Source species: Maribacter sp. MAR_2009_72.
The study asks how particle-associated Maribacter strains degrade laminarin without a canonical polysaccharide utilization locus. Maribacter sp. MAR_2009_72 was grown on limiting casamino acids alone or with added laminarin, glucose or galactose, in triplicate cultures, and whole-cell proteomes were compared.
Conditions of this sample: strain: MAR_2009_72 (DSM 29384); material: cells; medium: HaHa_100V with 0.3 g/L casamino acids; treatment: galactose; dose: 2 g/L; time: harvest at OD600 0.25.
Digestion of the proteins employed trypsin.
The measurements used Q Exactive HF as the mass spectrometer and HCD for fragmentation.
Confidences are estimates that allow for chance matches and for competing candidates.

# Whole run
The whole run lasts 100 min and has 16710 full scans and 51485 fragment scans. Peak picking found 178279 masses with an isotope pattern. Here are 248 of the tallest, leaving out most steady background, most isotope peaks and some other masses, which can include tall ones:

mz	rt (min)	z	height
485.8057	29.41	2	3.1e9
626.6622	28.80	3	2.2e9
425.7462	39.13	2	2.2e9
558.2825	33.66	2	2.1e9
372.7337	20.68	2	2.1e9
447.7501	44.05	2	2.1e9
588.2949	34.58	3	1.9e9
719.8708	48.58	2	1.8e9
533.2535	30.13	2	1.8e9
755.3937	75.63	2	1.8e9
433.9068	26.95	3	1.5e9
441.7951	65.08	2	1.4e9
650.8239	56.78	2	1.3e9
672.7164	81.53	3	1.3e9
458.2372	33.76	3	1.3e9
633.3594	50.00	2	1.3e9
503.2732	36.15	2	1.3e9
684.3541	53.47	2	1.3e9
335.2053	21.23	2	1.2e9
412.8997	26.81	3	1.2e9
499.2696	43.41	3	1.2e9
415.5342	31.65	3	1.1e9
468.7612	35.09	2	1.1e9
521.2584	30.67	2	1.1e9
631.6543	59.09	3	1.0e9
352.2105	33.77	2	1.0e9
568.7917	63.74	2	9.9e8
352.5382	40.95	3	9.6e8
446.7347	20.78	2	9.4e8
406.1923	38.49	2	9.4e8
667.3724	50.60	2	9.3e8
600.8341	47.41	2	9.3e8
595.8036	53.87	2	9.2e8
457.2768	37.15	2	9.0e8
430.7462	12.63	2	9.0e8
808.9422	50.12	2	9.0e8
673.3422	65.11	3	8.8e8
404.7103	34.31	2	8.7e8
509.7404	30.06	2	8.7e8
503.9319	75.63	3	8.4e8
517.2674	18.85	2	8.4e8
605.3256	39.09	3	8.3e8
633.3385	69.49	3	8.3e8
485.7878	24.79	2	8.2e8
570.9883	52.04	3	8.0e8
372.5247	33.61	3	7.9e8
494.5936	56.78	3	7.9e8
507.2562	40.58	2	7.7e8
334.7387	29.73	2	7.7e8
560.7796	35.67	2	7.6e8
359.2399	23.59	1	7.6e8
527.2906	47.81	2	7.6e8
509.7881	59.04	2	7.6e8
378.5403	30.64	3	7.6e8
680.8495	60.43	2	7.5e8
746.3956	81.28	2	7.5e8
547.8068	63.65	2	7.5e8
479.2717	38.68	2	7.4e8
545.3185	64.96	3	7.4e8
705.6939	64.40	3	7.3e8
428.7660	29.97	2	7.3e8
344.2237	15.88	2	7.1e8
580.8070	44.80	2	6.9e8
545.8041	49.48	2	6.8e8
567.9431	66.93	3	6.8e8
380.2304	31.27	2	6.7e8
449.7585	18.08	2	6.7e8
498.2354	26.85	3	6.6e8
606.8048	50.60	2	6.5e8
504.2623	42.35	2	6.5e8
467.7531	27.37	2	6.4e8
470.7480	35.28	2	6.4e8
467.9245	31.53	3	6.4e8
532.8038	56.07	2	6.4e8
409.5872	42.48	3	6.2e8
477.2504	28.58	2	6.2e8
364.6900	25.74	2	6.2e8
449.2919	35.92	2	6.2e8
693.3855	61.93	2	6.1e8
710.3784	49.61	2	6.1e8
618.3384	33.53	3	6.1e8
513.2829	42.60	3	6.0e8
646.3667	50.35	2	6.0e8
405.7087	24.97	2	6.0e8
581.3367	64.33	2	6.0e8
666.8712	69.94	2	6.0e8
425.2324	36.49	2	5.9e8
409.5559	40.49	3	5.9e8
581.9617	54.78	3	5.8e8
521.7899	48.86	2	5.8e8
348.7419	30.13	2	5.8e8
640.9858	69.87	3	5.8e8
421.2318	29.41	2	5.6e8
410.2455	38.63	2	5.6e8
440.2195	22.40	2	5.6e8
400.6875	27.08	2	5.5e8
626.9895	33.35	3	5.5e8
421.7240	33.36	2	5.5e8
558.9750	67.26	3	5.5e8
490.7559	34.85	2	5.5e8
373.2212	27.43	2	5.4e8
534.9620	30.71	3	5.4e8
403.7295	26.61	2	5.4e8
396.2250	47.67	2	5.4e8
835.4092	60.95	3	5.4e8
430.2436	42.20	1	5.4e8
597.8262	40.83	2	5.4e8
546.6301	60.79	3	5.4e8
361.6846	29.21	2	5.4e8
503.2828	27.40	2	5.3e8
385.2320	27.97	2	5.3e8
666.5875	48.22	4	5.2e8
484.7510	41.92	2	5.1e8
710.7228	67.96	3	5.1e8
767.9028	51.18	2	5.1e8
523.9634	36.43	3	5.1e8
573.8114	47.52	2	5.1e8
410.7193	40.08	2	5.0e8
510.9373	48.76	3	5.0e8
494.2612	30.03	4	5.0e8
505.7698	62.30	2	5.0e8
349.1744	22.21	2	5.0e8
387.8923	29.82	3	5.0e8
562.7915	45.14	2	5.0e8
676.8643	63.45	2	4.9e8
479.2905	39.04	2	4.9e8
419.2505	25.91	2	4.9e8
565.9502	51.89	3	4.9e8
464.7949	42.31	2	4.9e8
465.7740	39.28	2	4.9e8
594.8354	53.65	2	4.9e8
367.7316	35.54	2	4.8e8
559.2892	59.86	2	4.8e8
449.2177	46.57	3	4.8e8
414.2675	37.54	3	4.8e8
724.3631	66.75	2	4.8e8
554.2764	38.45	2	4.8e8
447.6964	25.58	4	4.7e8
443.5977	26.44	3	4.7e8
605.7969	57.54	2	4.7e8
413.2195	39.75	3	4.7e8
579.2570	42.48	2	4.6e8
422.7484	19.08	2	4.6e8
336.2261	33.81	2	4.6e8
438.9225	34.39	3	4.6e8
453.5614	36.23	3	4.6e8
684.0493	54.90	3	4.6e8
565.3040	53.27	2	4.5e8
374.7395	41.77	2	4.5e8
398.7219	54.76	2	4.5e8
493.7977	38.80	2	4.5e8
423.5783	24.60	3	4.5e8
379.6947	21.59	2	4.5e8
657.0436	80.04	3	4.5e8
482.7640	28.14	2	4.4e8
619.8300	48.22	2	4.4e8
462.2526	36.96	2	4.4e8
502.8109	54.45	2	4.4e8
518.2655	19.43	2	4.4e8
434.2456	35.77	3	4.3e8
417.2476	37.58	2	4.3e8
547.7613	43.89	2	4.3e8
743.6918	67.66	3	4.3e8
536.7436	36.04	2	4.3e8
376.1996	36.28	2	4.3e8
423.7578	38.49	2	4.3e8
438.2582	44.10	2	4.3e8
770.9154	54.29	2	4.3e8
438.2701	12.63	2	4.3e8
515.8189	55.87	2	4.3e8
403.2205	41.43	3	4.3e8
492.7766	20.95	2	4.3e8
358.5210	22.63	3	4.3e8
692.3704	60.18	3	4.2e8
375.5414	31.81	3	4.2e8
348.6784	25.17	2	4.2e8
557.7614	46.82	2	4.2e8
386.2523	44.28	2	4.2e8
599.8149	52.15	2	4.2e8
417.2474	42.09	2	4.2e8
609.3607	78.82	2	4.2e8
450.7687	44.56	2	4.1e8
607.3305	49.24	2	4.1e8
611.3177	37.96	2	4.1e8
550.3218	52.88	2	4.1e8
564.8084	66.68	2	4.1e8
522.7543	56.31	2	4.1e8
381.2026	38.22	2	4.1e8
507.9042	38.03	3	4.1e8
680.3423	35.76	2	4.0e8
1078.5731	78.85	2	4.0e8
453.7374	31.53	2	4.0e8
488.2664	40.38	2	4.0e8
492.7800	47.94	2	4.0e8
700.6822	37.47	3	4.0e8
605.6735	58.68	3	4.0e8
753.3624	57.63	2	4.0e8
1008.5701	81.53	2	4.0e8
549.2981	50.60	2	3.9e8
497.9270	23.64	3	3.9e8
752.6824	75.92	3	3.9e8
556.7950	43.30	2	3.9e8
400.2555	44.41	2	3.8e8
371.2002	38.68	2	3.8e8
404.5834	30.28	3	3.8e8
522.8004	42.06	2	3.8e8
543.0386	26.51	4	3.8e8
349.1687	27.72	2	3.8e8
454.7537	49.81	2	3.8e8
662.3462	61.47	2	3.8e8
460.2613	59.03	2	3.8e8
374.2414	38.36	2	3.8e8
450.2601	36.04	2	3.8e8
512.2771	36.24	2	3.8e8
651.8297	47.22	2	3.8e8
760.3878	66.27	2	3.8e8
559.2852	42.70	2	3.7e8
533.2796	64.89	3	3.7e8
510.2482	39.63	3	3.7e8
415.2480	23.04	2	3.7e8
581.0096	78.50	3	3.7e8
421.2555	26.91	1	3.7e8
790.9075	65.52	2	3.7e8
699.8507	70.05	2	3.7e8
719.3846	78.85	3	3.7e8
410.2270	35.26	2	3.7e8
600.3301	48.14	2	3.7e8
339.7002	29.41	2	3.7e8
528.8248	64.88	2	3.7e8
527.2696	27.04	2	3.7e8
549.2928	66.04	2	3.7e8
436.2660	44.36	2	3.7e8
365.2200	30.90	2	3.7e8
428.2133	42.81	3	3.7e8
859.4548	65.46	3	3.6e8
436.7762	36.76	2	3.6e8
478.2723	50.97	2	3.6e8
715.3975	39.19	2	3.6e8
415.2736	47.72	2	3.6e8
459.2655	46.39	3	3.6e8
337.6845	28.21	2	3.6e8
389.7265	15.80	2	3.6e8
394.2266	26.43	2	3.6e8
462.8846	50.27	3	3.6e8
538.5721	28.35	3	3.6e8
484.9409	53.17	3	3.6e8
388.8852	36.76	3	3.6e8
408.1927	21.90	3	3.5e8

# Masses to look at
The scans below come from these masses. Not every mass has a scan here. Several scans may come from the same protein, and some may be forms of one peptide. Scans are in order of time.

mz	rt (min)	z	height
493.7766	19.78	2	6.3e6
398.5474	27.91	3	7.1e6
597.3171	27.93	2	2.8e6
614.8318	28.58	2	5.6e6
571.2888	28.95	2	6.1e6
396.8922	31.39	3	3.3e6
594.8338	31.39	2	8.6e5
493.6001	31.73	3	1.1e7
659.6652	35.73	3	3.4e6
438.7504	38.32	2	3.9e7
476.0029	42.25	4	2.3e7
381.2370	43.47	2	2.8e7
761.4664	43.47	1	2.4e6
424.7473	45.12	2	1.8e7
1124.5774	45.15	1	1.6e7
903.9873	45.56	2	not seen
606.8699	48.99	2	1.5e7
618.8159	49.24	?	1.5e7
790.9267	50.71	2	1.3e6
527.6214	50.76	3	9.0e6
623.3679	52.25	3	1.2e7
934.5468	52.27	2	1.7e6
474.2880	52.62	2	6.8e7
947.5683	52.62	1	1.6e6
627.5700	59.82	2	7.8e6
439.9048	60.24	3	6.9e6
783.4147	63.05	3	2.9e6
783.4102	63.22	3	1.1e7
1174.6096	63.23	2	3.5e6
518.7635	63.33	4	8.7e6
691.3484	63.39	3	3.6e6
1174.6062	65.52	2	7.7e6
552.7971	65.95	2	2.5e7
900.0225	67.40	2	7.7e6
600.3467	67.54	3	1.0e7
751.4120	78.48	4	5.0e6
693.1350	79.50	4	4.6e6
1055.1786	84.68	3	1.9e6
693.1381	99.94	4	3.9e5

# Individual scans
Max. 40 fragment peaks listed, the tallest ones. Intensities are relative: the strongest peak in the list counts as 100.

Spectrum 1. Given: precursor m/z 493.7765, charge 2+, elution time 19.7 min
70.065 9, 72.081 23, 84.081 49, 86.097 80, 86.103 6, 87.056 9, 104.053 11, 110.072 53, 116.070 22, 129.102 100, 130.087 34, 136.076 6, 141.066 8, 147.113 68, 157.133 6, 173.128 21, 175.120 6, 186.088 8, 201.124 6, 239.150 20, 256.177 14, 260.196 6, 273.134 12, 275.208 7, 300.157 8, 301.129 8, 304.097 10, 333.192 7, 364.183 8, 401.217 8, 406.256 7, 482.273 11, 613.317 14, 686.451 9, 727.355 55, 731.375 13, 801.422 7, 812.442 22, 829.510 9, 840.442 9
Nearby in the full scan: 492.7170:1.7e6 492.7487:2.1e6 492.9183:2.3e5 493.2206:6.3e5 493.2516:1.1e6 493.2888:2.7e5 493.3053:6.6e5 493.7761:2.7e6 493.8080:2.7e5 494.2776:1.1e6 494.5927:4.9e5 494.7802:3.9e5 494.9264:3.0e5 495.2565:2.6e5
Peptide call: VRPEMNIK
Match confidence: very high, 99%
Alternative assignments: none
Peak labels: 129.102 y1-H2O, 86.097 immonium L/I, 147.113 y1, 727.355 b6, 84.081 immonium K-NH3, 130.087 y1-NH3, 72.081 immonium V, 812.442 a7, 239.150 b2-NH3, 613.317 b5, 256.177 b2, 731.375 y6, 104.053 immonium M, 482.273 b4, 840.442 b7, 87.056 immonium N, 70.065 immonium P, 364.183 b6 2+, 260.196 y2

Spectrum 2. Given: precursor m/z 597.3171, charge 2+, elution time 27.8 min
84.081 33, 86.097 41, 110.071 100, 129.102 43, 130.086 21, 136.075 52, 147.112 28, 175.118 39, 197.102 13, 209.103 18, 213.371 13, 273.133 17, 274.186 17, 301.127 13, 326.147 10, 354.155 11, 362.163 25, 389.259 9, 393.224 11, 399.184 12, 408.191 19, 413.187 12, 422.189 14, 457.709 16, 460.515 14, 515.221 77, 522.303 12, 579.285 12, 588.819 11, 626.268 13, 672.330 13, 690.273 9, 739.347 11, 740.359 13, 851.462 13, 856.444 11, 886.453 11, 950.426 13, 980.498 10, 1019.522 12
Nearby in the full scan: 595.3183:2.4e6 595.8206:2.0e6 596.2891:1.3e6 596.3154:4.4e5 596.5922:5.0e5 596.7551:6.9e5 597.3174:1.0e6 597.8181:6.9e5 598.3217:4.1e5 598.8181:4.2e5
Peptide call: GREVTELAYR
Match confidence: very high, 99%
Alternative assignments: none
Peak labels: 136.075 immonium Y, 86.097 immonium L/I, 175.118 y1, 851.462 y7, 672.330 b6, 197.102 b2-NH3, 1019.522 b9, 522.303 y4, 856.444 b8, 980.498 y8, 326.147 b3-NH3

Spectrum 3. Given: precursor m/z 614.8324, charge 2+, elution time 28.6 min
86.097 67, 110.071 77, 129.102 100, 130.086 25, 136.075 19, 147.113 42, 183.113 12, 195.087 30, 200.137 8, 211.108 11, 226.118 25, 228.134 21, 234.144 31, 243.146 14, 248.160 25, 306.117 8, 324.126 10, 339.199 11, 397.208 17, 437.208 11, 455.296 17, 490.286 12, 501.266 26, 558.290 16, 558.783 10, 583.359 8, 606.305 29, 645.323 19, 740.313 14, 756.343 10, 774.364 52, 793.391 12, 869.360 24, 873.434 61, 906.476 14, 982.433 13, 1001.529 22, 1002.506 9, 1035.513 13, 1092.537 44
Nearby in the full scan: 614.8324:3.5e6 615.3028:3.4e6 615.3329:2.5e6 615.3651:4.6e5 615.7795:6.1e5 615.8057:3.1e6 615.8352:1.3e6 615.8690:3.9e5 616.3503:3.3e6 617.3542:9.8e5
Peptide call: LNKVETFYSK
Match confidence: very high, 99%
Alternative assignments: none
Peak labels: 129.102 y1-H2O, 86.097 immonium L/I, 873.434 y7, 774.364 y6, 147.113 y1, 234.144 y2, 501.266 y8 2+, 130.086 y1-NH3, 1001.529 y8, 228.134 b2, 136.075 immonium Y, 645.323 y5, 397.208 y3, 455.296 b4, 558.290 y9 2+, 243.146 internal NK, 211.108 b2-NH3, 339.199 b3-NH3, 200.137 a2
Further peaks fit a co-eluting peptide: HGELSTDELTK/2 at m/z 615.30, with 195.087 b2, 248.160 y2, 490.286 y4, 793.391 y7, 869.360 b8, 906.476 y8, 1035.513 y9, 1092.537 y10

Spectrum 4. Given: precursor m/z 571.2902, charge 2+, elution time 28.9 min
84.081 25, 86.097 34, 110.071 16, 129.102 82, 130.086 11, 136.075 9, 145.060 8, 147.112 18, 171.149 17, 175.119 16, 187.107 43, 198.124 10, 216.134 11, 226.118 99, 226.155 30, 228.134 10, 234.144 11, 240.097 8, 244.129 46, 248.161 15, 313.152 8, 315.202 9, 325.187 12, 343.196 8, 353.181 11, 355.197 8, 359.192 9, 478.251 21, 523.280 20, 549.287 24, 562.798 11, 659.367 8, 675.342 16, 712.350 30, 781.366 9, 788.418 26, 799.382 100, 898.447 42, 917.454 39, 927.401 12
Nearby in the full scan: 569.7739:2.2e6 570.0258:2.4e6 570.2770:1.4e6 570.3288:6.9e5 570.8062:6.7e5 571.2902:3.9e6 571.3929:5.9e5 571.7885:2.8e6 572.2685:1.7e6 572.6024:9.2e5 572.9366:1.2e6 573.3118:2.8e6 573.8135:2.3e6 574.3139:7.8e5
Peptide call: GSVVSYATETK
Match confidence: very high, 99%
Alternative assignments: none
Peak labels: 799.382 y7, 226.118 b3-H2O, 129.102 y1-H2O, 244.129 b3, 187.107 internal SV, 898.447 y8, 712.350 y6, 84.081 immonium K-NH3, 549.287 y5, 478.251 y4, 147.112 y1, 248.161 y2, 325.187 b4-H2O, 216.134 a3, 130.086 y1-NH3, 781.366 y7-H2O, 136.075 immonium Y, 359.192 y3-H2O, 315.202 a4, 145.060 b2, 343.196 b4

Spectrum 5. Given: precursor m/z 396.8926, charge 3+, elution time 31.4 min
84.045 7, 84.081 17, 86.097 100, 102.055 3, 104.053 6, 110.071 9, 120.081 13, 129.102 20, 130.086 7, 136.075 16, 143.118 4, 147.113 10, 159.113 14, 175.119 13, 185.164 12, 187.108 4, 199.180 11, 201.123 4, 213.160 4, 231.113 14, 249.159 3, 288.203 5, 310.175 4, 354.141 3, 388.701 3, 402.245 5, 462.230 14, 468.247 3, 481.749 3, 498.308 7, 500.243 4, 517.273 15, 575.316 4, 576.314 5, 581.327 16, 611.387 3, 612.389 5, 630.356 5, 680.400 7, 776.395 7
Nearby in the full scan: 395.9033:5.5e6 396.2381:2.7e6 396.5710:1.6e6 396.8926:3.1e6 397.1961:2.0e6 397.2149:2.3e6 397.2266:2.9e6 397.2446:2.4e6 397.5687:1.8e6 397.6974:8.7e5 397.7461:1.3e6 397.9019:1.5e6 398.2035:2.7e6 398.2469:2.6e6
Peptide call: IISVSHEIYK
Match confidence: high, 90%
Alternative assignments: none
Peak labels: 86.097 immonium L/I, 129.102 y1-H2O, 84.081 immonium K-NH3, 136.075 immonium Y, 159.113 internal SV-CO, 199.180 a2, 147.113 y1, 110.071 immonium H, 776.395 y6, 130.086 y1-NH3, 84.045 immonium E-H2O, 310.175 y2, 201.123 internal IS, 187.108 internal SV, 354.141 internal SHE, 388.701 y6 2+, 481.749 y8 2+, 102.055 immonium E

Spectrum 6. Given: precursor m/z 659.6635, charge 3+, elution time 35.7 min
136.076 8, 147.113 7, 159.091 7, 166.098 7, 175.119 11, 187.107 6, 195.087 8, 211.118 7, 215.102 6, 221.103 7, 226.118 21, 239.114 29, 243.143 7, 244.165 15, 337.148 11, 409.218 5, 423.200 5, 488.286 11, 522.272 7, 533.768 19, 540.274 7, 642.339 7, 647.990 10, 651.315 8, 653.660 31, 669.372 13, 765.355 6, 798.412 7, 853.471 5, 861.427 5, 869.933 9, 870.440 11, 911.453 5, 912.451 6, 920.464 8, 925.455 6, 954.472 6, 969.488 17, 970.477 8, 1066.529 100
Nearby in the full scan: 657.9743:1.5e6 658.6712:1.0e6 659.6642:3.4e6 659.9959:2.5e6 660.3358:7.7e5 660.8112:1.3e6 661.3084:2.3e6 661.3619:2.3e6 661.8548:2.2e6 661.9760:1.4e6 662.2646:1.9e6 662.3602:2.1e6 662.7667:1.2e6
Peptide call: HTTTVENKPGNEFLFSR
Match confidence: very high, 99%
Alternative assignments: none
Peak labels: 1066.529 y9, 653.660 p-H2O 3+, 239.114 b2, 533.768 y9 2+, 969.488 y8, 669.372 y5, 175.119 y1, 870.440 y15 2+ isotope, 869.933 y15 2+, 651.315 b6-H2O, 920.464 y16 2+, 540.274 b5, 798.412 y6, 243.143 internal NK, 221.103 b2-H2O, 211.118 a2, 522.272 b5-H2O, 912.451 y7, 765.355 b7-H2O, 409.218 y3, 861.427 y15-NH3 2+, 423.200 b4-H2O, 911.453 b8

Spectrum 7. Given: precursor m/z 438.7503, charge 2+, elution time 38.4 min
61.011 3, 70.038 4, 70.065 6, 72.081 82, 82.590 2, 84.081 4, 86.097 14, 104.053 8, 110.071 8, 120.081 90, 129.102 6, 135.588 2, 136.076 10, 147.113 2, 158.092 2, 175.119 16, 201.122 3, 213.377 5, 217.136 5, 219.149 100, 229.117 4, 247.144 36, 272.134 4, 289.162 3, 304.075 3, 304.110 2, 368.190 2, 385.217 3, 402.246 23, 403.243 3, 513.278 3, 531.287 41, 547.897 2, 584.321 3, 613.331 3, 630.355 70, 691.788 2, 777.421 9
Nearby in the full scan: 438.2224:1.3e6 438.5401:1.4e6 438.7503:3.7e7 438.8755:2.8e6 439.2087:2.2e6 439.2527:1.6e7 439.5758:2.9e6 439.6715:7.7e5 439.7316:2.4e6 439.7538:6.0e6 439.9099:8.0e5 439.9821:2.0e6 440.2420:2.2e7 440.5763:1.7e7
Peptide call: VFVELNR
Match confidence: very high, 99%
Alternative assignments: none
Peak labels: 219.149 a2, 120.081 immonium F, 72.081 immonium V, 630.355 y5, 531.287 y4, 247.144 b2, 402.246 y3, 175.119 y1, 86.097 immonium L/I, 777.421 y6, 229.117 internal VE, 272.134 y2-NH3, 513.278 y4-H2O, 289.162 y2, 385.217 y3-NH3, 201.122 internal VE-CO, 613.331 y5-NH3, 158.092 y1-NH3

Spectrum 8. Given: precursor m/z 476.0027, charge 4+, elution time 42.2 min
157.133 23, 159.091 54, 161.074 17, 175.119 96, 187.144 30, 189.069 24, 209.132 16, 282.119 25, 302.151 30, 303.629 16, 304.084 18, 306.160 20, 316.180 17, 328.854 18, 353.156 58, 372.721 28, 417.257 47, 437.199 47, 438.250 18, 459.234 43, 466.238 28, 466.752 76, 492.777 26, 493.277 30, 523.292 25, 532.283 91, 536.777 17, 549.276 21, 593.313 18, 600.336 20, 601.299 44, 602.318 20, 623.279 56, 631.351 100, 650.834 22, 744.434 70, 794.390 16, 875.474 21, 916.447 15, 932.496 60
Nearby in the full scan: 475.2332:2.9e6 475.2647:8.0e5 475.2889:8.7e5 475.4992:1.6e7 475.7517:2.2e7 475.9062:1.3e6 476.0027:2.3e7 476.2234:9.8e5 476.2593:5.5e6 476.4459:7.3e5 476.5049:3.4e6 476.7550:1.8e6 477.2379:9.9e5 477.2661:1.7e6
Peptide call: GSHAITEGTIGMLVDNKR picked at isotope +2
Match confidence: very high, 99%
Alternative assignments: none
Peak labels: 631.351 y5, 175.119 y1, 532.283 y4, 466.752 y8 2+, 744.434 y6, 932.496 y8, 353.156 b4, 417.257 y3, 302.151 internal IGM, 466.238 b5, 372.721 y6 2+, 282.119 b3, 523.292 y9 2+, 189.069 internal GM, 875.474 y7, 549.276 b6-H2O, 161.074 internal GM-CO, 316.180 y5 2+, 209.132 y3 2+

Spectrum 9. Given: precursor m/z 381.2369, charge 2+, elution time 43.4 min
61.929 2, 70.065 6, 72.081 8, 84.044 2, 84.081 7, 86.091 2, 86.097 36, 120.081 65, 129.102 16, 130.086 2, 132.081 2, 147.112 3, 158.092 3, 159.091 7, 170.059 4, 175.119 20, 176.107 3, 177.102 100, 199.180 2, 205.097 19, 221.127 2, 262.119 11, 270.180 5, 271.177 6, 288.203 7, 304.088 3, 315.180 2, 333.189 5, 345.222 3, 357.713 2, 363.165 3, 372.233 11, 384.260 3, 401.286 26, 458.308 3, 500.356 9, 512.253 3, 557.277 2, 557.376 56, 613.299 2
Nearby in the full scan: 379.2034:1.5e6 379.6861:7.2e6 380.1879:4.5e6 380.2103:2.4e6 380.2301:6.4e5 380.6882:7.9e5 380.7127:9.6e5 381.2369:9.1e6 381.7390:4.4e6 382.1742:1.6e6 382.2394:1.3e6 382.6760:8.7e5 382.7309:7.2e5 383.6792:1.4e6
Peptide call: GFGVIIR
Match confidence: very high, 99%
Alternative assignments: none
Peak labels: 177.102 a2, 120.081 immonium F, 557.376 y5, 86.097 immonium L/I, 401.286 y3, 175.119 y1, 205.097 b2, 372.233 p-H2O 2+, 262.119 b3, 500.356 y4, 72.081 immonium V, 288.203 y2, 271.177 y2-NH3, 270.180 internal GVI, 384.260 y3-NH3, 158.092 y1-NH3

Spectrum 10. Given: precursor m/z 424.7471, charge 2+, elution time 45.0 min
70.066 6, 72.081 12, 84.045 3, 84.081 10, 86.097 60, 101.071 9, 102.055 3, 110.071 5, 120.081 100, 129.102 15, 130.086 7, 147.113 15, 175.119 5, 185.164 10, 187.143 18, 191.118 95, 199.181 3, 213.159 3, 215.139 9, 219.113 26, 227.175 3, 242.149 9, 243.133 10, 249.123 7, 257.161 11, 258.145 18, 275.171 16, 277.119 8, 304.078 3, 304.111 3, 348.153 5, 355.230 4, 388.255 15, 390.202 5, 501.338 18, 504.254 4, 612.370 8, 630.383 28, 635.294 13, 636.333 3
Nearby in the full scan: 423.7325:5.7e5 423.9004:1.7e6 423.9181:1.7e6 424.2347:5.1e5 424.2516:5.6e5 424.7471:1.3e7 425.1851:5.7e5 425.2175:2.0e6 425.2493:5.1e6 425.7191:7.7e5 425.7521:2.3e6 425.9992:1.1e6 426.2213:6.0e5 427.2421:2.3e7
Peptide call: AFELLQK
Match confidence: very high, 99%
Alternative assignments: none
Peak labels: 120.081 immonium F, 191.118 a2, 86.097 immonium L/I, 630.383 y5, 219.113 b2, 258.145 y2-NH3, 501.338 y4, 275.171 y2, 147.113 y1, 388.255 y3, 129.102 y1-H2O, 257.161 y2-H2O, 84.081 immonium K-NH3, 243.133 internal EL, 242.149 internal LQ, 101.071 immonium Q, 215.139 internal EL-CO, 612.370 y5-H2O, 277.119 internal FE, 130.086 y1-NH3, 249.123 internal FE-CO, 348.153 b3, 390.202 internal FEL, 355.230 internal LLQ, 227.175 internal LL, 84.045 immonium E-H2O, 199.181 internal LL-CO, 102.055 immonium E

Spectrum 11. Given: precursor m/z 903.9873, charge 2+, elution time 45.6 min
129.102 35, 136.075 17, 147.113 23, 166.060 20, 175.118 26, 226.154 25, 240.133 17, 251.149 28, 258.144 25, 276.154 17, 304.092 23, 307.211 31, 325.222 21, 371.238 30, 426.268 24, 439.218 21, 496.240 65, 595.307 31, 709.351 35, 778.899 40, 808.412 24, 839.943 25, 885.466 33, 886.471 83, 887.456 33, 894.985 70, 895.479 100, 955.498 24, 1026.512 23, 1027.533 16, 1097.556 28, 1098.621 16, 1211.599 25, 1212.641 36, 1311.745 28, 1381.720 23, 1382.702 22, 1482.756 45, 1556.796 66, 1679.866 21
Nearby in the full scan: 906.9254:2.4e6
Peptide call: KPVTGLNAAFVNVGYEK
Match confidence: very high, 99%
Alternative assignments: none
Peak labels: 895.479 p-NH3 2+, 894.985 p-H2O 2+, 496.240 y4, 1482.756 y14, 709.351 y6, 129.102 y1-H2O, 307.211 b3-H2O, 595.307 y5, 1097.556 y10, 1311.745 b13, 226.154 b2, 258.144 y2-H2O, 1211.599 y11, 839.943 y16 2+, 808.412 y7, 426.268 b4, 955.498 y8, 1381.720 y13, 1026.512 y9, 147.113 y1, 439.218 y3, 325.222 b3, 276.154 y2, 136.075 immonium Y, 1098.621 b11

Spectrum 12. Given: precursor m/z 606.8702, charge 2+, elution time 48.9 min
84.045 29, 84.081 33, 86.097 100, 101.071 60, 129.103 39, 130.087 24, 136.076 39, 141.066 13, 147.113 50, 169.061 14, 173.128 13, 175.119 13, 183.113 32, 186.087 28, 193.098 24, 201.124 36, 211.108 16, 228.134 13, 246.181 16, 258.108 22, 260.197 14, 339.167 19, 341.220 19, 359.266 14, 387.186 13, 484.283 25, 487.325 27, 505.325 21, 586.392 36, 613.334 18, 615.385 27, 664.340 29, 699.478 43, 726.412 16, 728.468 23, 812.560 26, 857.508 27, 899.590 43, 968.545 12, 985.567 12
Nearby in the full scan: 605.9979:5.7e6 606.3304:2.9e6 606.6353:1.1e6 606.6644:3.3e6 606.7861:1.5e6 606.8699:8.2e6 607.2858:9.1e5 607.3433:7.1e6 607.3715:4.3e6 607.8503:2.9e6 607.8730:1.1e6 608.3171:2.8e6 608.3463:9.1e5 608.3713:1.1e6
Peptide call: ANQSLLVQIVK
Match confidence: very high, 99%
Alternative assignments: none
Peak labels: 86.097 immonium L/I, 101.071 immonium Q, 147.113 y1, 699.478 y6, 899.590 y8, 129.103 y1-H2O, 586.392 y5, 201.124 internal SL, 84.081 immonium K-NH3, 183.113 internal SL-H2O, 84.045 immonium Q-NH3, 186.087 b2, 487.325 y4, 812.560 y7, 130.087 y1-NH3, 505.325 y9-H2O 2+, 341.220 internal LVQ, 726.412 b7, 246.181 y2, 169.061 b2-NH3, 359.266 y3, 228.134 internal VQ, 173.128 internal SL-CO
Further peaks fit a co-eluting peptide: EVQEINQLLK/2 at m/z 607.34, with 260.197 y2, 615.385 y5, 728.468 y6, 857.508 y7, 985.567 y8

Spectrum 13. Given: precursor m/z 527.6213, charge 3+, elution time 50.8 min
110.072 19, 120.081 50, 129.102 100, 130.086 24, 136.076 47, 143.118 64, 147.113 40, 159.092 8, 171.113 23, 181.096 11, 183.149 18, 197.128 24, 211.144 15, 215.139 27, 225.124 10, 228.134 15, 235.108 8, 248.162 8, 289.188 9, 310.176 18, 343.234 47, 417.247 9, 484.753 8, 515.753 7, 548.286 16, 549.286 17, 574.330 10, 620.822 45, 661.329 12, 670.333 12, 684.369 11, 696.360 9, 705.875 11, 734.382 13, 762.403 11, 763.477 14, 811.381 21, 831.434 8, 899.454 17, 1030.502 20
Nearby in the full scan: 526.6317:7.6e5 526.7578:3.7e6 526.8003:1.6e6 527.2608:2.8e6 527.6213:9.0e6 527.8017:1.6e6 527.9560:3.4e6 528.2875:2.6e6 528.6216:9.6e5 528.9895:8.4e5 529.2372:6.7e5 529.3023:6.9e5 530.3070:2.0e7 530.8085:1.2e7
Peptide call: AVGLPIMHLDNTATK
Match confidence: very high, 99%
Alternative assignments: none
Peak labels: 129.102 y1-H2O, 143.118 a2, 620.822 y11 2+, 147.113 y1, 130.086 y1-NH3, 171.113 b2, 1030.502 y9, 110.072 immonium H, 899.454 y8, 228.134 b3, 705.875 y13 2+, 762.403 y7, 248.162 y2, 515.753 y9 2+

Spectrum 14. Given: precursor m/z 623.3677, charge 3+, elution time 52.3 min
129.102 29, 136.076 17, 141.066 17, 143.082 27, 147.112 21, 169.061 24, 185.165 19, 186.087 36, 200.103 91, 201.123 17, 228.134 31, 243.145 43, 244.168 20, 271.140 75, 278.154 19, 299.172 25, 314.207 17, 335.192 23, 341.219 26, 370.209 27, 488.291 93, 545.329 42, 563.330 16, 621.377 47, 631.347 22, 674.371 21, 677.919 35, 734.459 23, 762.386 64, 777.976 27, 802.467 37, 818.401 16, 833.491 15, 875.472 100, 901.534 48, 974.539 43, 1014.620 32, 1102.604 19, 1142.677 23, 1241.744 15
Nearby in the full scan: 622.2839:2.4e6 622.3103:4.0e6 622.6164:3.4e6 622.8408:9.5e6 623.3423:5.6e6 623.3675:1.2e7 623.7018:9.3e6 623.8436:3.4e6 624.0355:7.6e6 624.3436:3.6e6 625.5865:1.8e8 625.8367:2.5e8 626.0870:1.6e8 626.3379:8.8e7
Against scan 12, this peptide measures about 655.36 Da heavier. The peaks in common include scan 12's b2 and y1. Moved by the same mass: that scan's y2 to 901.534 (y8 here), y3 to 1014.620 (y9 here), y4 to 1142.677 (y10 here), y5 to 1241.744 (y11 here).
Peptide call: ANQSLLVQIVKEPISTK
Match confidence: very high, 99%
Alternative assignments: none
Peak labels: 901.534 y8, 621.377 y11 2+, 545.329 y5, 802.467 y7, 186.087 b2, 677.919 y12 2+, 1014.620 y9, 129.102 y1-H2O, 777.976 y14 2+, 341.219 internal LVQ, 169.061 b2-NH3, 1142.677 y10, 734.459 y13 2+, 335.192 y3, 147.112 y1, 674.371 y6, 314.207 internal SLL, 563.330 y10-NH3 2+, 833.491 y15-NH3 2+, 1241.744 y11

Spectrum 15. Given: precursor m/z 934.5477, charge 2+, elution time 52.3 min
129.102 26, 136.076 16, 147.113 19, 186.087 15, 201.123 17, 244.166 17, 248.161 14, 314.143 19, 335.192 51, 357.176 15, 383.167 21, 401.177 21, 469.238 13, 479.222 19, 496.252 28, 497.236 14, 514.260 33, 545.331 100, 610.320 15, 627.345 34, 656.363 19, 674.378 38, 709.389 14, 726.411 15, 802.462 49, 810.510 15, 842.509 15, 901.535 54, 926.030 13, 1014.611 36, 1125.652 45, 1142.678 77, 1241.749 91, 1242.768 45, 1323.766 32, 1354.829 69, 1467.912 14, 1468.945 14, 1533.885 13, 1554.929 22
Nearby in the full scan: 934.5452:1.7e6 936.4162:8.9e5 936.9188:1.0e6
The same neutral mass as scan 14, in a different charge state and at about the same time. Shared peaks include scan 14's y3, y5, y6, y7, y8, y9, y10 and y11.
Peptide call: ANQSLLVQIVKEPISTK
Match confidence: very high, 99%
Alternative assignments: none
Peak labels: 545.331 y5, 1241.749 y11, 1142.678 y10, 1354.829 y12, 901.535 y8, 335.192 y3, 802.462 y7, 1125.652 y10-NH3, 674.378 y6, 1014.611 y9, 627.345 b6, 514.260 b5, 1323.766 b12, 496.252 b5-H2O, 129.102 y1-H2O, 1554.929 y14, 401.177 b4, 383.167 b4-H2O, 147.113 y1, 314.143 b3, 656.363 y6-H2O, 201.123 internal SL, 186.087 b2, 726.411 b7, 610.320 b6-NH3, 497.236 b5-NH3, 709.389 b7-NH3, 248.161 y2, 1467.912 y13, 926.030 p-NH3 2+, 1533.885 b14

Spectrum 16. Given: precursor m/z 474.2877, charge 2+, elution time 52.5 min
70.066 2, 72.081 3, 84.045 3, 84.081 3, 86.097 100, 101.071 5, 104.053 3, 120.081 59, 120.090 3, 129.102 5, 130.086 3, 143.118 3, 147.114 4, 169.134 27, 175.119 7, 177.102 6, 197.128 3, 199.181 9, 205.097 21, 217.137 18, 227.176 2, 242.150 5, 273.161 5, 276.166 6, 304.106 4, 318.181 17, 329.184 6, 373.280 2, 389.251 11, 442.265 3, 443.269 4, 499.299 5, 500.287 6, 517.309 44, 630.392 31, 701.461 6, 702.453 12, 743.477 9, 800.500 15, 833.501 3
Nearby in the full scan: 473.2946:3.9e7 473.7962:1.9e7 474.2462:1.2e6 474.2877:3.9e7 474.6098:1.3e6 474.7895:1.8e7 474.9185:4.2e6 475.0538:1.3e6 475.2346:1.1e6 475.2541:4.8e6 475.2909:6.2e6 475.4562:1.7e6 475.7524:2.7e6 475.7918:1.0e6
Peptide call: FGLIQITR
Match confidence: very high, 99%
Alternative assignments: none
Peak labels: 86.097 immonium L/I, 120.081 immonium F, 517.309 y4, 630.392 y5, 205.097 b2, 318.181 b3, 800.500 y7, 389.251 y3, 743.477 y6, 199.181 internal LI-CO, 175.119 y1, 177.102 a2, 276.166 y2, 500.287 y4-NH3, 499.299 y4-H2O, 101.071 immonium Q, 242.150 internal IQ, 84.045 immonium Q-NH3, 227.176 internal LI

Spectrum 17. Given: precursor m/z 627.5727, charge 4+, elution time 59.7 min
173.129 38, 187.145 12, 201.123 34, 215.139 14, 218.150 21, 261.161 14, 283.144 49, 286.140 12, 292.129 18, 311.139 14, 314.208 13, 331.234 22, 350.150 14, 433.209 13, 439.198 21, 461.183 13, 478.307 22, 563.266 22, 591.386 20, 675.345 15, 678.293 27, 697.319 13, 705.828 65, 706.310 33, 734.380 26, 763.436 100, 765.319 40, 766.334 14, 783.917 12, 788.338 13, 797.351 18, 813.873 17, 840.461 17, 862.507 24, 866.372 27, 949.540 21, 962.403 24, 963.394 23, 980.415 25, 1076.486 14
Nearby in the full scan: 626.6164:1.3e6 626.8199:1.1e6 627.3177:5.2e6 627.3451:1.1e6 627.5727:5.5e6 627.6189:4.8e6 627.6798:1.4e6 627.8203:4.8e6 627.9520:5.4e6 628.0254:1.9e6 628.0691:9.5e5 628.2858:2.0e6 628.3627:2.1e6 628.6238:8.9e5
Peptide call: LTELHKEENSNDFSVGDIFLAK picked at isotope +1
Match confidence: high, 90%
Alternative assignments: none
Peak labels: 763.436 y7, 705.828 b12 2+, 201.123 y2-NH3, 862.507 y8, 331.234 y3, 478.307 y4, 218.150 y2, 949.540 y9, 591.386 y5, 813.873 b14-H2O 2+, 215.139 b2, 261.161 internal IF, 314.208 y3-NH3, 433.209 internal GDIF, 697.319 b12-NH3 2+, 286.140 internal GDI, 187.145 a2

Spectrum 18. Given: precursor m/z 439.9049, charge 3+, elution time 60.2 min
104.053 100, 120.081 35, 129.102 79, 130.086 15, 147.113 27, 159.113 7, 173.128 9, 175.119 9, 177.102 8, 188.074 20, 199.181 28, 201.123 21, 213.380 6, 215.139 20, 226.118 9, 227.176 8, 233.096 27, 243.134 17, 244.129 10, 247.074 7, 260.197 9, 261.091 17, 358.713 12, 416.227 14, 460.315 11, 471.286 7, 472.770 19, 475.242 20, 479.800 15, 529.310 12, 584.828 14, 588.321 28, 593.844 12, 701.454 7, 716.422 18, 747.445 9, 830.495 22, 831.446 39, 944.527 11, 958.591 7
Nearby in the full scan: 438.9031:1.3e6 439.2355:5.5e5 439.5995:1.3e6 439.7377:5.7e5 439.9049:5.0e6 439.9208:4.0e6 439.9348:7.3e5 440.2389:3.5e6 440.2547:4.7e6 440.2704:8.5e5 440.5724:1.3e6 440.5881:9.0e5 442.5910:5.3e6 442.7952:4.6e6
Peptide call: MELLDKLNWR
Match confidence: very high, 99%
Alternative assignments: none
Peak labels: 104.053 immonium M, 831.446 y6, 199.181 internal LL-CO, 588.321 y4, 233.096 a2, 215.139 internal EL-CO, 475.242 y3, 472.770 y7 2+, 716.422 y5, 261.091 b2, 243.134 internal EL, 584.828 y9-H2O 2+, 416.227 y6 2+, 358.713 y5 2+, 529.310 y8 2+, 944.527 y7, 244.129 internal DK, 175.119 y1, 227.176 internal LL
Further peaks fit a co-eluting peptide: MDIKEIQSLIK/3 at m/z 439.92, with 147.113 y1, 247.074 b2, 260.197 y2, 460.315 y4, 701.454 y6, 830.495 y7, 958.591 y8

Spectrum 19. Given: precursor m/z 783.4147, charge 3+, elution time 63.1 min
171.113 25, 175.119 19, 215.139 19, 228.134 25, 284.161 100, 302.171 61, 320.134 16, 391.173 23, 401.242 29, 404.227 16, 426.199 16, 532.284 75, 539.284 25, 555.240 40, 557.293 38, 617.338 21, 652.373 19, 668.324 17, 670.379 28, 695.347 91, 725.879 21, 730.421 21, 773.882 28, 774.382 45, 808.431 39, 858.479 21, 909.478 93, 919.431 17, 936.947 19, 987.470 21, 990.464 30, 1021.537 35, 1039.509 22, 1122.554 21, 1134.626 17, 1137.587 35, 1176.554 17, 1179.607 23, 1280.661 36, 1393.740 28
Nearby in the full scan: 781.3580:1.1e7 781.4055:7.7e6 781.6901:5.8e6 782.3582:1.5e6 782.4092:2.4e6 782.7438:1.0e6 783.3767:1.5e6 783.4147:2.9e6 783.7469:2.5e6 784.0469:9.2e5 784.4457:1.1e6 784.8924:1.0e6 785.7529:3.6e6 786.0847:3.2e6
Peptide call: STIVPEDNVITGNVTLYGATAGR
Match confidence: high, 90%
Alternative assignments: none
Peak labels: 284.161 b3-H2O, 909.478 y9, 695.347 y7, 532.284 y6, 302.171 b3, 555.240 internal PEDNV, 808.431 y8, 1280.661 y13, 401.242 b4, 1393.740 y14, 1179.607 y12, 175.119 y1, 215.139 internal TI, 668.324 internal PEDNVI, 404.227 y4

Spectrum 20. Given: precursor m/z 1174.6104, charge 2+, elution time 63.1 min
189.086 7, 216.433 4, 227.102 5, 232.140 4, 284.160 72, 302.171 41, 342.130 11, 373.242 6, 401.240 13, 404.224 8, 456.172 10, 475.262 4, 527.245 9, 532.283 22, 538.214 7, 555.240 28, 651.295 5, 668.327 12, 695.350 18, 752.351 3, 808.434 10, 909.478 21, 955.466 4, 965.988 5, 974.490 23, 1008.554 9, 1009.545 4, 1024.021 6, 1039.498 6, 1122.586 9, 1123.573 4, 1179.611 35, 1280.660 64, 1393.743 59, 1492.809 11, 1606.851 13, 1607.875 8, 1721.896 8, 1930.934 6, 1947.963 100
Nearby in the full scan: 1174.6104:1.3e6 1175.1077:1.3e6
Same neutral mass as scan 19, in a different charge state and at about the same time. The peaks in common include scan 19's y4, y6, y7, y8, y9, y12, y13 and y14.
Peptide call: STIVPEDNVITGNVTLYGATAGR
Match confidence: very high, 99%
Alternative assignments: none
Peak labels: 1947.963 y19, 284.160 b3-H2O, 1280.660 y13, 1393.743 y14, 302.171 b3, 1179.611 y12, 555.240 internal PEDNV, 974.490 y19 2+, 532.283 y6, 909.478 y9, 695.350 y7, 1606.851 y16, 401.240 b4, 668.327 internal PEDNVI, 1492.809 y15, 342.130 internal PED, 456.172 internal PEDN, 808.434 y8, 1008.554 y10, 1122.586 y11, 404.224 y4, 1721.896 y17, 189.086 b2, 373.242 a4, 1930.934 y19-NH3, 1024.021 y20 2+, 965.988 y19-NH3 2+, 227.102 internal PE, 955.466 b9, 232.140 y2, 475.262 y5

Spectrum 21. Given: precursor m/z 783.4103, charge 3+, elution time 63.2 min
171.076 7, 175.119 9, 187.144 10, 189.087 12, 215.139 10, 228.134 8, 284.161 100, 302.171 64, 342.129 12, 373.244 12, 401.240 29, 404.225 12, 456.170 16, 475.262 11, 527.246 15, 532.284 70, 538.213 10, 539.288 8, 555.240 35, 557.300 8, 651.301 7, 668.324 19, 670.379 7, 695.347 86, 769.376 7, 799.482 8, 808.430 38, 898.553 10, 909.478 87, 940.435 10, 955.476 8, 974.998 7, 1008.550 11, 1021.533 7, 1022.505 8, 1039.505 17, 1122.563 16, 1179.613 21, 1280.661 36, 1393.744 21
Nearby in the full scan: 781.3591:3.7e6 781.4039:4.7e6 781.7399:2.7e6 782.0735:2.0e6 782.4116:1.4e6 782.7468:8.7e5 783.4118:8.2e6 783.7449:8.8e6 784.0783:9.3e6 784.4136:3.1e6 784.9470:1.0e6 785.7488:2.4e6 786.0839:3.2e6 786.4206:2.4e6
The same neutral mass as scan 20, in a different charge state and at about the same time. The peaks in common include scan 20's y6, y7, y8, y9, y10, y12, y13 and y14.
Peptide call: STIVPEDNVITGNVTLYGATAGR
Match confidence: very high, 99%
Alternative assignments: none
Peak labels: 284.161 b3-H2O, 909.478 y9, 695.347 y7, 532.284 y6, 302.171 b3, 808.430 y8, 1280.661 y13, 555.240 internal PEDNV, 401.240 b4, 1179.613 y12, 1393.744 y14, 668.324 internal PEDNVI, 456.170 internal PEDN, 404.225 y4, 189.087 b2, 373.244 a4, 342.129 internal PED, 475.262 y5, 1008.550 y10, 215.139 internal TI, 187.144 internal TI-CO, 175.119 y1, 955.476 b9, 171.076 b2-H2O

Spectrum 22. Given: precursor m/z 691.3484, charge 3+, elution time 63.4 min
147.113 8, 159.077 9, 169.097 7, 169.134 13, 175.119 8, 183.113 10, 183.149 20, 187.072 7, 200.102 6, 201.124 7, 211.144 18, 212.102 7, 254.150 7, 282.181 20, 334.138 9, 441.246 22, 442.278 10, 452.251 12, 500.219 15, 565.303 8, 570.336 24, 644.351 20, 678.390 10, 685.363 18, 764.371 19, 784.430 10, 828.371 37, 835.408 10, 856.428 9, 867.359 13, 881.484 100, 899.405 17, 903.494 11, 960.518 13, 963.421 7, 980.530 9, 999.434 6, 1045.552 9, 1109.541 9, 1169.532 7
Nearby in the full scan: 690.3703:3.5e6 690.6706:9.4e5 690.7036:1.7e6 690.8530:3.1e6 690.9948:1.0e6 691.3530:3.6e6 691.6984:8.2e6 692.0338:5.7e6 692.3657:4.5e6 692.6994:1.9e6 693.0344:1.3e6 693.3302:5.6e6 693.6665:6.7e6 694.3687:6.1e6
Peptide call: DAFLHYHDLGPQLSSMLK
Match confidence: high, 90%
Alternative assignments: none
Peak labels: 500.219 b8 2+, 960.518 y9, 452.251 y8 2+, 903.494 y8, 678.390 y6, 334.138 b3, 159.077 a2, 565.303 y5, 147.113 y1, 1169.532 b10, 187.072 b2, 999.434 b8
Further peaks fit a co-eluting peptide: AQNFYAGDIIVPVDQPGIR/3 at m/z 691.70, with 175.119 y1, 200.102 b2, 442.278 y4, 570.336 y5, 685.363 y6, 784.430 y7, 867.359 b8, 881.484 y8

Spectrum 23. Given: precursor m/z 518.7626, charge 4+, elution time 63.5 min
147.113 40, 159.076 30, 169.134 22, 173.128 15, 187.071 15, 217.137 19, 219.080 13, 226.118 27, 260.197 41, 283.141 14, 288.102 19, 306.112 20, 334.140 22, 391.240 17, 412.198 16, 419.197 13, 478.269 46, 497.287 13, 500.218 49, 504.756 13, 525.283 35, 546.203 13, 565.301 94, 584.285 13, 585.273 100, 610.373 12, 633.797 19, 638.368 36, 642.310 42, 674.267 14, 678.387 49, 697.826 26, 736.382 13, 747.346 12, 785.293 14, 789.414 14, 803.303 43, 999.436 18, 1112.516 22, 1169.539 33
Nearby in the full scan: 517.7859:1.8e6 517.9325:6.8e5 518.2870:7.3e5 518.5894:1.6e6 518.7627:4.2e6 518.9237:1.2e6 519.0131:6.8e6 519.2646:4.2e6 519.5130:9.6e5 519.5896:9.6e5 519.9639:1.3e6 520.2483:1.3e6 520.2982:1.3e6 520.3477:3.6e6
The same neutral mass as scan 22, at another charge and at about the same time. Recurring here: scan 22's b2, b3, b8, b8 2+, b10, y1, y5 and y6.
Peptide call: DAFLHYHDLGPQLSSMLK
Match confidence: very high, 99%
Alternative assignments: none
Peak labels: 585.273 b10 2+, 565.301 y5, 500.218 b8 2+, 678.387 y6, 478.269 y4, 260.197 y2, 147.113 y1, 1169.539 b10, 159.076 a2, 226.118 internal PQ, 697.826 b12 2+, 334.140 b3, 1112.516 b9, 306.112 internal SSM, 633.797 b11 2+, 288.102 internal SSM-H2O, 999.436 b8, 391.240 y3, 187.071 b2, 283.141 internal GPQ, 789.414 y7-NH3, 419.197 internal LSSM, 584.285 b5, 219.080 internal SM, 747.346 b6

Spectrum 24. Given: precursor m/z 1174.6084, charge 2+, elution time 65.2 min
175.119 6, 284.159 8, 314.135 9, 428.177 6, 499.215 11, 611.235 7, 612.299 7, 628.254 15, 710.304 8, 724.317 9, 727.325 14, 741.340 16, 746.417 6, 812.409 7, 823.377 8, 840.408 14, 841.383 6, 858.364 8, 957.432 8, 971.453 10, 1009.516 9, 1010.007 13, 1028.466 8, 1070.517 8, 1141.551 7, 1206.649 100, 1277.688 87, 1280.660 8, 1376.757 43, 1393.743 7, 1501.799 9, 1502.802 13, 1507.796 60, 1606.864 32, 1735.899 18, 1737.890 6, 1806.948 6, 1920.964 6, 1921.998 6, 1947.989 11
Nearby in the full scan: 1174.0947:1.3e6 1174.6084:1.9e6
Peptide call: LPDTNAEVMVAPTYVNLSSAVR picked at isotope +1
Match confidence: high, 90%
Alternative assignments: none
Peak labels: 1206.649 y11, 1277.688 y12, 1507.796 y14, 1376.757 y13, 1606.864 y15, 1735.899 y16, 741.340 b7, 628.254 internal PDTNAE, 840.408 b8, 499.215 internal PDTNA, 971.453 b9, 724.317 b7-NH3, 314.135 internal PDT, 1070.517 b10, 823.377 b8-NH3, 612.299 b6, 1141.551 b11, 1806.948 y17, 746.417 y7, 175.119 y1, 428.177 internal PDTN, 1920.964 y18

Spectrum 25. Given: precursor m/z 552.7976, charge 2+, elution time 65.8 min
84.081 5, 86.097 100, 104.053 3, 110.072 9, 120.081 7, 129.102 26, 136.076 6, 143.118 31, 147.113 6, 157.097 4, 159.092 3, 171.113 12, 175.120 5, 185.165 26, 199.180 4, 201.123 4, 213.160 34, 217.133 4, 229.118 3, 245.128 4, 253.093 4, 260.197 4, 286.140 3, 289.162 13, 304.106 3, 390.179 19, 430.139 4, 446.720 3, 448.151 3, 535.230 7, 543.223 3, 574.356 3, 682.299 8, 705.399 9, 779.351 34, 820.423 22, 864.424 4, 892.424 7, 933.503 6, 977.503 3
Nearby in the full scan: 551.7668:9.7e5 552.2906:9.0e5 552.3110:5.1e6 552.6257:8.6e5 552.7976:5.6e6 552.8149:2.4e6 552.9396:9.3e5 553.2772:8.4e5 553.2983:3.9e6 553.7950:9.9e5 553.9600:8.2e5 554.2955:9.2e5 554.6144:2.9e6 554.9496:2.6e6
Peptide call: LVLPFMDNR
Match confidence: very high, 99%
Alternative assignments: none
Peak labels: 86.097 immonium L/I, 213.160 b2, 779.351 y6, 185.165 a2, 390.179 y6 2+, 289.162 y2, 682.299 y5, 120.081 immonium F, 535.230 y4, 175.120 y1, 245.128 internal PF, 217.133 internal PF-CO, 104.053 immonium M, 446.720 y7 2+

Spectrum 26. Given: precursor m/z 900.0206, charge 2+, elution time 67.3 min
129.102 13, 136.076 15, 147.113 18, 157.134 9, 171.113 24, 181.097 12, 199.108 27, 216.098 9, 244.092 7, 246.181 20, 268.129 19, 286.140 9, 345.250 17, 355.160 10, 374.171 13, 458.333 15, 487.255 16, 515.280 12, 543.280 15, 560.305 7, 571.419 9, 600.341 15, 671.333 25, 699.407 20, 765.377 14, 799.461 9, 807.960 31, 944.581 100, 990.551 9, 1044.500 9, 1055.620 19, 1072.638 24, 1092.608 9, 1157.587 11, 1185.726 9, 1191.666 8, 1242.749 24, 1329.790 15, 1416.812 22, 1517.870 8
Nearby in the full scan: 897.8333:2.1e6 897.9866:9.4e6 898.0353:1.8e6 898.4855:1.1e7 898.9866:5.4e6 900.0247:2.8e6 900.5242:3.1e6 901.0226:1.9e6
Peptide call: LAPTSSGLQPFEIIVVK
Match confidence: very high, 99%
Alternative assignments: none
Peak labels: 944.581 y8, 807.960 y15 2+, 199.108 internal PT, 1072.638 y9, 171.113 internal GL, 1242.749 y11, 1416.812 y13, 246.181 y2, 699.407 internal PFEIIV, 268.129 internal PTS-H2O, 1055.620 y9-NH3, 147.113 y1, 345.250 y3, 487.255 internal PFEI, 1329.790 y12, 600.341 internal PFEII, 543.280 internal PTSSGL, 458.333 y4, 374.171 internal PFE, 129.102 y1-H2O, 181.097 internal PT-H2O, 286.140 internal PTS, 157.134 a2, 571.419 y5, 1185.726 y10, 1517.870 y14

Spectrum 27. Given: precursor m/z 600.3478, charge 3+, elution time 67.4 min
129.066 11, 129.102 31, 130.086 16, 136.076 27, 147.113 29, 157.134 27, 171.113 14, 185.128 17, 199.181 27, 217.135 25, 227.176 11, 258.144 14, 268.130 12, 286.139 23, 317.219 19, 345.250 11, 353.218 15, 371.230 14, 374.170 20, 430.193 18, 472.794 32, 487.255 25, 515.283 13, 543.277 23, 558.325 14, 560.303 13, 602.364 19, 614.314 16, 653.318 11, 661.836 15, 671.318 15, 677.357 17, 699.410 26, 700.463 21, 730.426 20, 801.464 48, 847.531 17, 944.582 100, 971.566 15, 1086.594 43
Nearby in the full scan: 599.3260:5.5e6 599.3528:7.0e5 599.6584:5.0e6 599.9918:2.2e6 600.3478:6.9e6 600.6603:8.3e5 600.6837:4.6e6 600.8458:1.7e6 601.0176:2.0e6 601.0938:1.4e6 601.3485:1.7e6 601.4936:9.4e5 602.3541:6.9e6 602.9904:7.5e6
The same neutral mass as scan 26, at another charge and at about the same time. The peaks in common include that scan's y1, y3 and y8.
Peptide call: LAPTSSGLQPFEIIVVK
Match confidence: high, 90%
Alternative assignments: none
Peak labels: 944.582 y8, 472.794 y8 2+, 129.102 y1-H2O, 147.113 y1, 157.134 a2, 699.410 internal PFEIIV, 487.255 internal PFEI, 543.277 internal PTSSGL, 286.139 internal PTS, 700.463 y6, 374.170 internal PFE, 430.193 internal PTSSG, 847.531 y7, 185.128 b2, 130.086 y1-NH3, 614.314 b7, 258.144 internal SGL, 268.130 internal PTS-H2O, 345.250 y3

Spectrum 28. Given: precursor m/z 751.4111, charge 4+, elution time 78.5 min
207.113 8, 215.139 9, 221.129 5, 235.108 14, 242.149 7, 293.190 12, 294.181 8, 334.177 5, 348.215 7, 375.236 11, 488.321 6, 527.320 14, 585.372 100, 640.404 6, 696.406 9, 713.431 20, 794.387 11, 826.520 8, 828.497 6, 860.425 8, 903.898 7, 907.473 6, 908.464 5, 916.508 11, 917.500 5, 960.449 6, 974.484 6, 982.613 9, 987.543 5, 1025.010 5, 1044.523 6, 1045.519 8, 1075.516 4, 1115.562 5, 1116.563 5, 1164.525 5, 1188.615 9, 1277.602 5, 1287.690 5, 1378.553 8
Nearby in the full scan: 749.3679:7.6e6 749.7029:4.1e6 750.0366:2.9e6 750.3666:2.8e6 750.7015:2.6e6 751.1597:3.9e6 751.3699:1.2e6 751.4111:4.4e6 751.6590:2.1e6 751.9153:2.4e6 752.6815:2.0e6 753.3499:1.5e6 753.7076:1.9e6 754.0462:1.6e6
Peptide call: SNFNDESIKELATSIKELGVIQPITVR picked at isotope +1
Match confidence: high, 90%
Alternative assignments: none
Peak labels: 585.372 y5, 713.431 y6, 293.190 y5 2+, 375.236 y3, 215.139 internal IT, 982.613 y9, 696.406 y6-NH3, 826.520 y7, 242.149 internal IQ, 348.215 y6-H2O 2+, 488.321 y4, 1277.602 b11, 1164.525 b10

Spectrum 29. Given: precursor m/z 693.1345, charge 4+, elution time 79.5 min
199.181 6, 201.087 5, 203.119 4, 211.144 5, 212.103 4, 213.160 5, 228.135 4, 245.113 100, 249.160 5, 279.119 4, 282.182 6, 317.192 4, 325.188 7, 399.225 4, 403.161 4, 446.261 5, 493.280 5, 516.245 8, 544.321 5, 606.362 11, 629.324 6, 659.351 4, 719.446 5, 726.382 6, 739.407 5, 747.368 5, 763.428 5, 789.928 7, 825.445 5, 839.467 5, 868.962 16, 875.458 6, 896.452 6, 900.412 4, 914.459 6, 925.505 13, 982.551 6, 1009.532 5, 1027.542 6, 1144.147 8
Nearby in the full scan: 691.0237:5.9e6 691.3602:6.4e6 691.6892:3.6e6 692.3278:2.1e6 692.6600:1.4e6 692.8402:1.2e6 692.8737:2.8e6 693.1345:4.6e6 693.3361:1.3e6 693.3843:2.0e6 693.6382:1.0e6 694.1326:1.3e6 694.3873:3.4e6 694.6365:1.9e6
Peptide call: AEPALPNLLLSATFVDKIKDTVDAAR picked at isotope +1
Match confidence: high, 85%
Alternative assignments: AEPALPN[Deamidated]LLLSATFVDKIKDTVDAAR (very low, 5%)
Deamidation and a 13C precursor both add about 1 Da.
Peak labels (top candidate): 868.962 y16 2+, 925.505 y17 2+, 606.362 internal PALPNL, 1144.147 y21 2+, 325.188 internal LPN, 789.928 y14 2+, 282.182 internal PAL, 875.458 y8, 493.280 y13 3+, 825.445 y15 2+, 201.087 b2, 747.368 y7, 739.407 y13 2+, 317.192 y3

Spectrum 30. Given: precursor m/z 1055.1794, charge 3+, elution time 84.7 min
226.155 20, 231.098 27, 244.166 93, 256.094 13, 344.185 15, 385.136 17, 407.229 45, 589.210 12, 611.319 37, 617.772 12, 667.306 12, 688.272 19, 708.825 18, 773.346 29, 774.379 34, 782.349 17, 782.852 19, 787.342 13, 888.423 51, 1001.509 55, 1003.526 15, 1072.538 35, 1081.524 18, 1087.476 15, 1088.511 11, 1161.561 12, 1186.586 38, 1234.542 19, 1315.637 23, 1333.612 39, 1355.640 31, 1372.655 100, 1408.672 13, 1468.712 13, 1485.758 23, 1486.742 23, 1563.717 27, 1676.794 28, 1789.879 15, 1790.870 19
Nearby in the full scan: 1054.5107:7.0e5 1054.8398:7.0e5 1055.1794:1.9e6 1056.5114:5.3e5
Peptide call: N[Deamidated]GTEGEVVYHFVTELLGENALNYGFYPK picked at isotope +2
Match confidence: high, 90%
Alternative assignments: none
Peak labels: 1372.655 y12, 244.166 y2, 1001.509 y8, 888.423 y7, 407.229 y3, 1333.612 b12, 1186.586 y10, 611.319 y5, 1072.538 y9, 774.379 y6, 1355.640 y12-NH3, 773.346 b14-H2O 2+, 1676.794 b15, 1563.717 b14, 231.098 internal TE, 1485.758 y13, 1315.637 y11, 1486.742 y26-NH3 2+, 226.155 y2-H2O, 1234.542 b11, 782.852 b14 2+ isotope, 688.272 b7, 1790.870 b16 isotope, 708.825 b13-H2O 2+, 385.136 b4-H2O, 782.349 b14 2+, 1789.879 b16, 1087.476 b10, 787.342 b8, 1468.712 y13-NH3, 256.094 b3-H2O, 667.306 b12 2+, 617.772 b11 2+, 589.210 b6

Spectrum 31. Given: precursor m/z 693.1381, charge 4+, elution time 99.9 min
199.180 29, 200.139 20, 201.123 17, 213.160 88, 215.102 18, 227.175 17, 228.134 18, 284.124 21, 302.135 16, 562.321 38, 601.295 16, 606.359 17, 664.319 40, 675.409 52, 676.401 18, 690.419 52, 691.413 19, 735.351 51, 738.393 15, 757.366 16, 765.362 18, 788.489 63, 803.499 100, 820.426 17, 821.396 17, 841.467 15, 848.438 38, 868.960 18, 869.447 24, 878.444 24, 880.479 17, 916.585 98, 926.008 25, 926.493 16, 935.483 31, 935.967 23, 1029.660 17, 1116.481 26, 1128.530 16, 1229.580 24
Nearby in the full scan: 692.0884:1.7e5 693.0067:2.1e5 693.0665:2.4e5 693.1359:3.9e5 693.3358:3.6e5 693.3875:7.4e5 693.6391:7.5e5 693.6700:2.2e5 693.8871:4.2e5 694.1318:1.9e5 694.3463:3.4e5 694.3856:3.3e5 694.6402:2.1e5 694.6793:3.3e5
Peptide call: VIVDSVGEAHISASFNNIIISLTNKK
Match confidence: low, 60%
Alternative assignments: none
Peak labels: 803.499 y7, 916.585 y8, 213.160 b2, 690.419 y6, 284.124 internal VDS-H2O, 1029.660 y9, 302.135 internal VDS

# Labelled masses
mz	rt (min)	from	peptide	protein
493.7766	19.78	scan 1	VRPEMNIK	Ribonuclease G (A0ABY0UZ74)
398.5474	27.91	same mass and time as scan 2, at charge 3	GREVTELAYR	-
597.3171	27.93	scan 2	GREVTELAYR	-
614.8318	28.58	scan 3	LNKVETFYSK	-
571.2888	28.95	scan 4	GSVVSYATETK	CinA-like protein (A0ABY0U319)
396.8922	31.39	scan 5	IISVSHEIYK	-
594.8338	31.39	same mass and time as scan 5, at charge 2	IISVSHEIYK	-
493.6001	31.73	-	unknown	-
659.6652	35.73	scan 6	HTTTVENKPGNEFLFSR	-
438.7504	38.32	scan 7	VFVELNR	Ribonuclease G (A0ABY0UZ74)
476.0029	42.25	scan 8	GSHAITEGTIGMLVDNKR picked at isotope +2	-
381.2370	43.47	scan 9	GFGVIIR	Ribonuclease G (A0ABY0UZ74)
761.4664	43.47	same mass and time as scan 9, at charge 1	GFGVIIR	Ribonuclease G (A0ABY0UZ74)
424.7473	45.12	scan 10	AFELLQK	CinA-like protein (A0ABY0U319)
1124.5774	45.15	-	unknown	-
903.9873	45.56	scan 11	KPVTGLNAAFVNVGYEK	Ribonuclease G (A0ABY0UZ74)
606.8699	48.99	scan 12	ANQSLLVQIVK	Ribonuclease G (A0ABY0UZ74)
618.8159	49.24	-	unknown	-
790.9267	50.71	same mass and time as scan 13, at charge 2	AVGLPIMHLDNTATK	-
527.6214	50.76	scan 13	AVGLPIMHLDNTATK	-
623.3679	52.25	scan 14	ANQSLLVQIVKEPISTK	Ribonuclease G (A0ABY0UZ74)
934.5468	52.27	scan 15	ANQSLLVQIVKEPISTK	Ribonuclease G (A0ABY0UZ74)
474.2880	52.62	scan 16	FGLIQITR	Ribonuclease G (A0ABY0UZ74)
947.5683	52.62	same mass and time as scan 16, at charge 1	FGLIQITR	Ribonuclease G (A0ABY0UZ74)
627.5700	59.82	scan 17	LTELHKEENSNDFSVGDIFLAK picked at isotope +1	Ribonuclease G (A0ABY0UZ74)
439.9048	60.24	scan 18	MELLDKLNWR	Nitroreductase (A0ABY0UBT9)
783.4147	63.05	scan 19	STIVPEDNVITGNVTLYGATAGR	-
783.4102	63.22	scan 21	STIVPEDNVITGNVTLYGATAGR	-
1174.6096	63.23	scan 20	STIVPEDNVITGNVTLYGATAGR	-
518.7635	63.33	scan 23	DAFLHYHDLGPQLSSMLK	Ribonuclease G (A0ABY0UZ74)
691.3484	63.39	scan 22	DAFLHYHDLGPQLSSMLK	Ribonuclease G (A0ABY0UZ74)
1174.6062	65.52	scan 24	LPDTNAEVMVAPTYVNLSSAVR picked at isotope +1	-
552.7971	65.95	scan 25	LVLPFMDNR	-
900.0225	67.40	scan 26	LAPTSSGLQPFEIIVVK	Nitroreductase (A0ABY0UBT9)
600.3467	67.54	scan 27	LAPTSSGLQPFEIIVVK	Nitroreductase (A0ABY0UBT9)
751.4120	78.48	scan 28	SNFNDESIKELATSIKELGVIQPITVR picked at isotope +1	-
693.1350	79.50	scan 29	AEPALPNLLLSATFVDKIKDTVDAAR picked at isotope +1	-
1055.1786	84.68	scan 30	N[Deamidated]GTEGEVVYHFVTELLGENALNYGFYPK picked at isotope +2	-
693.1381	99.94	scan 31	VIVDSVGEAHISASFNNIIISLTNKK (uncertain)	-

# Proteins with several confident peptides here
- Scans 1, 7, 9, 11, 12, 14, 15, 16, 17, 22 and 23: 9 peptides of Ribonuclease G (SAMN05192545_3714, A0ABY0UZ74, Maribacter dokdonensis). These scans cover residues 24-45, 48-82, 118-134, 184-190, 228-234, 403-410 and 413-420 of its 515 residues.
- Scans 4 and 10: 2 peptides of CinA-like protein (SAMN05192545_0558, A0ABY0U319, Maribacter dokdonensis). These scans cover residues 304-314 and 405-411 of its 416 residues.
- Scans 18, 26 and 27: 2 peptides of Nitroreductase (SAMN05192545_1352, A0ABY0UBT9, Maribacter dokdonensis). These scans cover residues 1-10 and 35-51 of its 210 residues.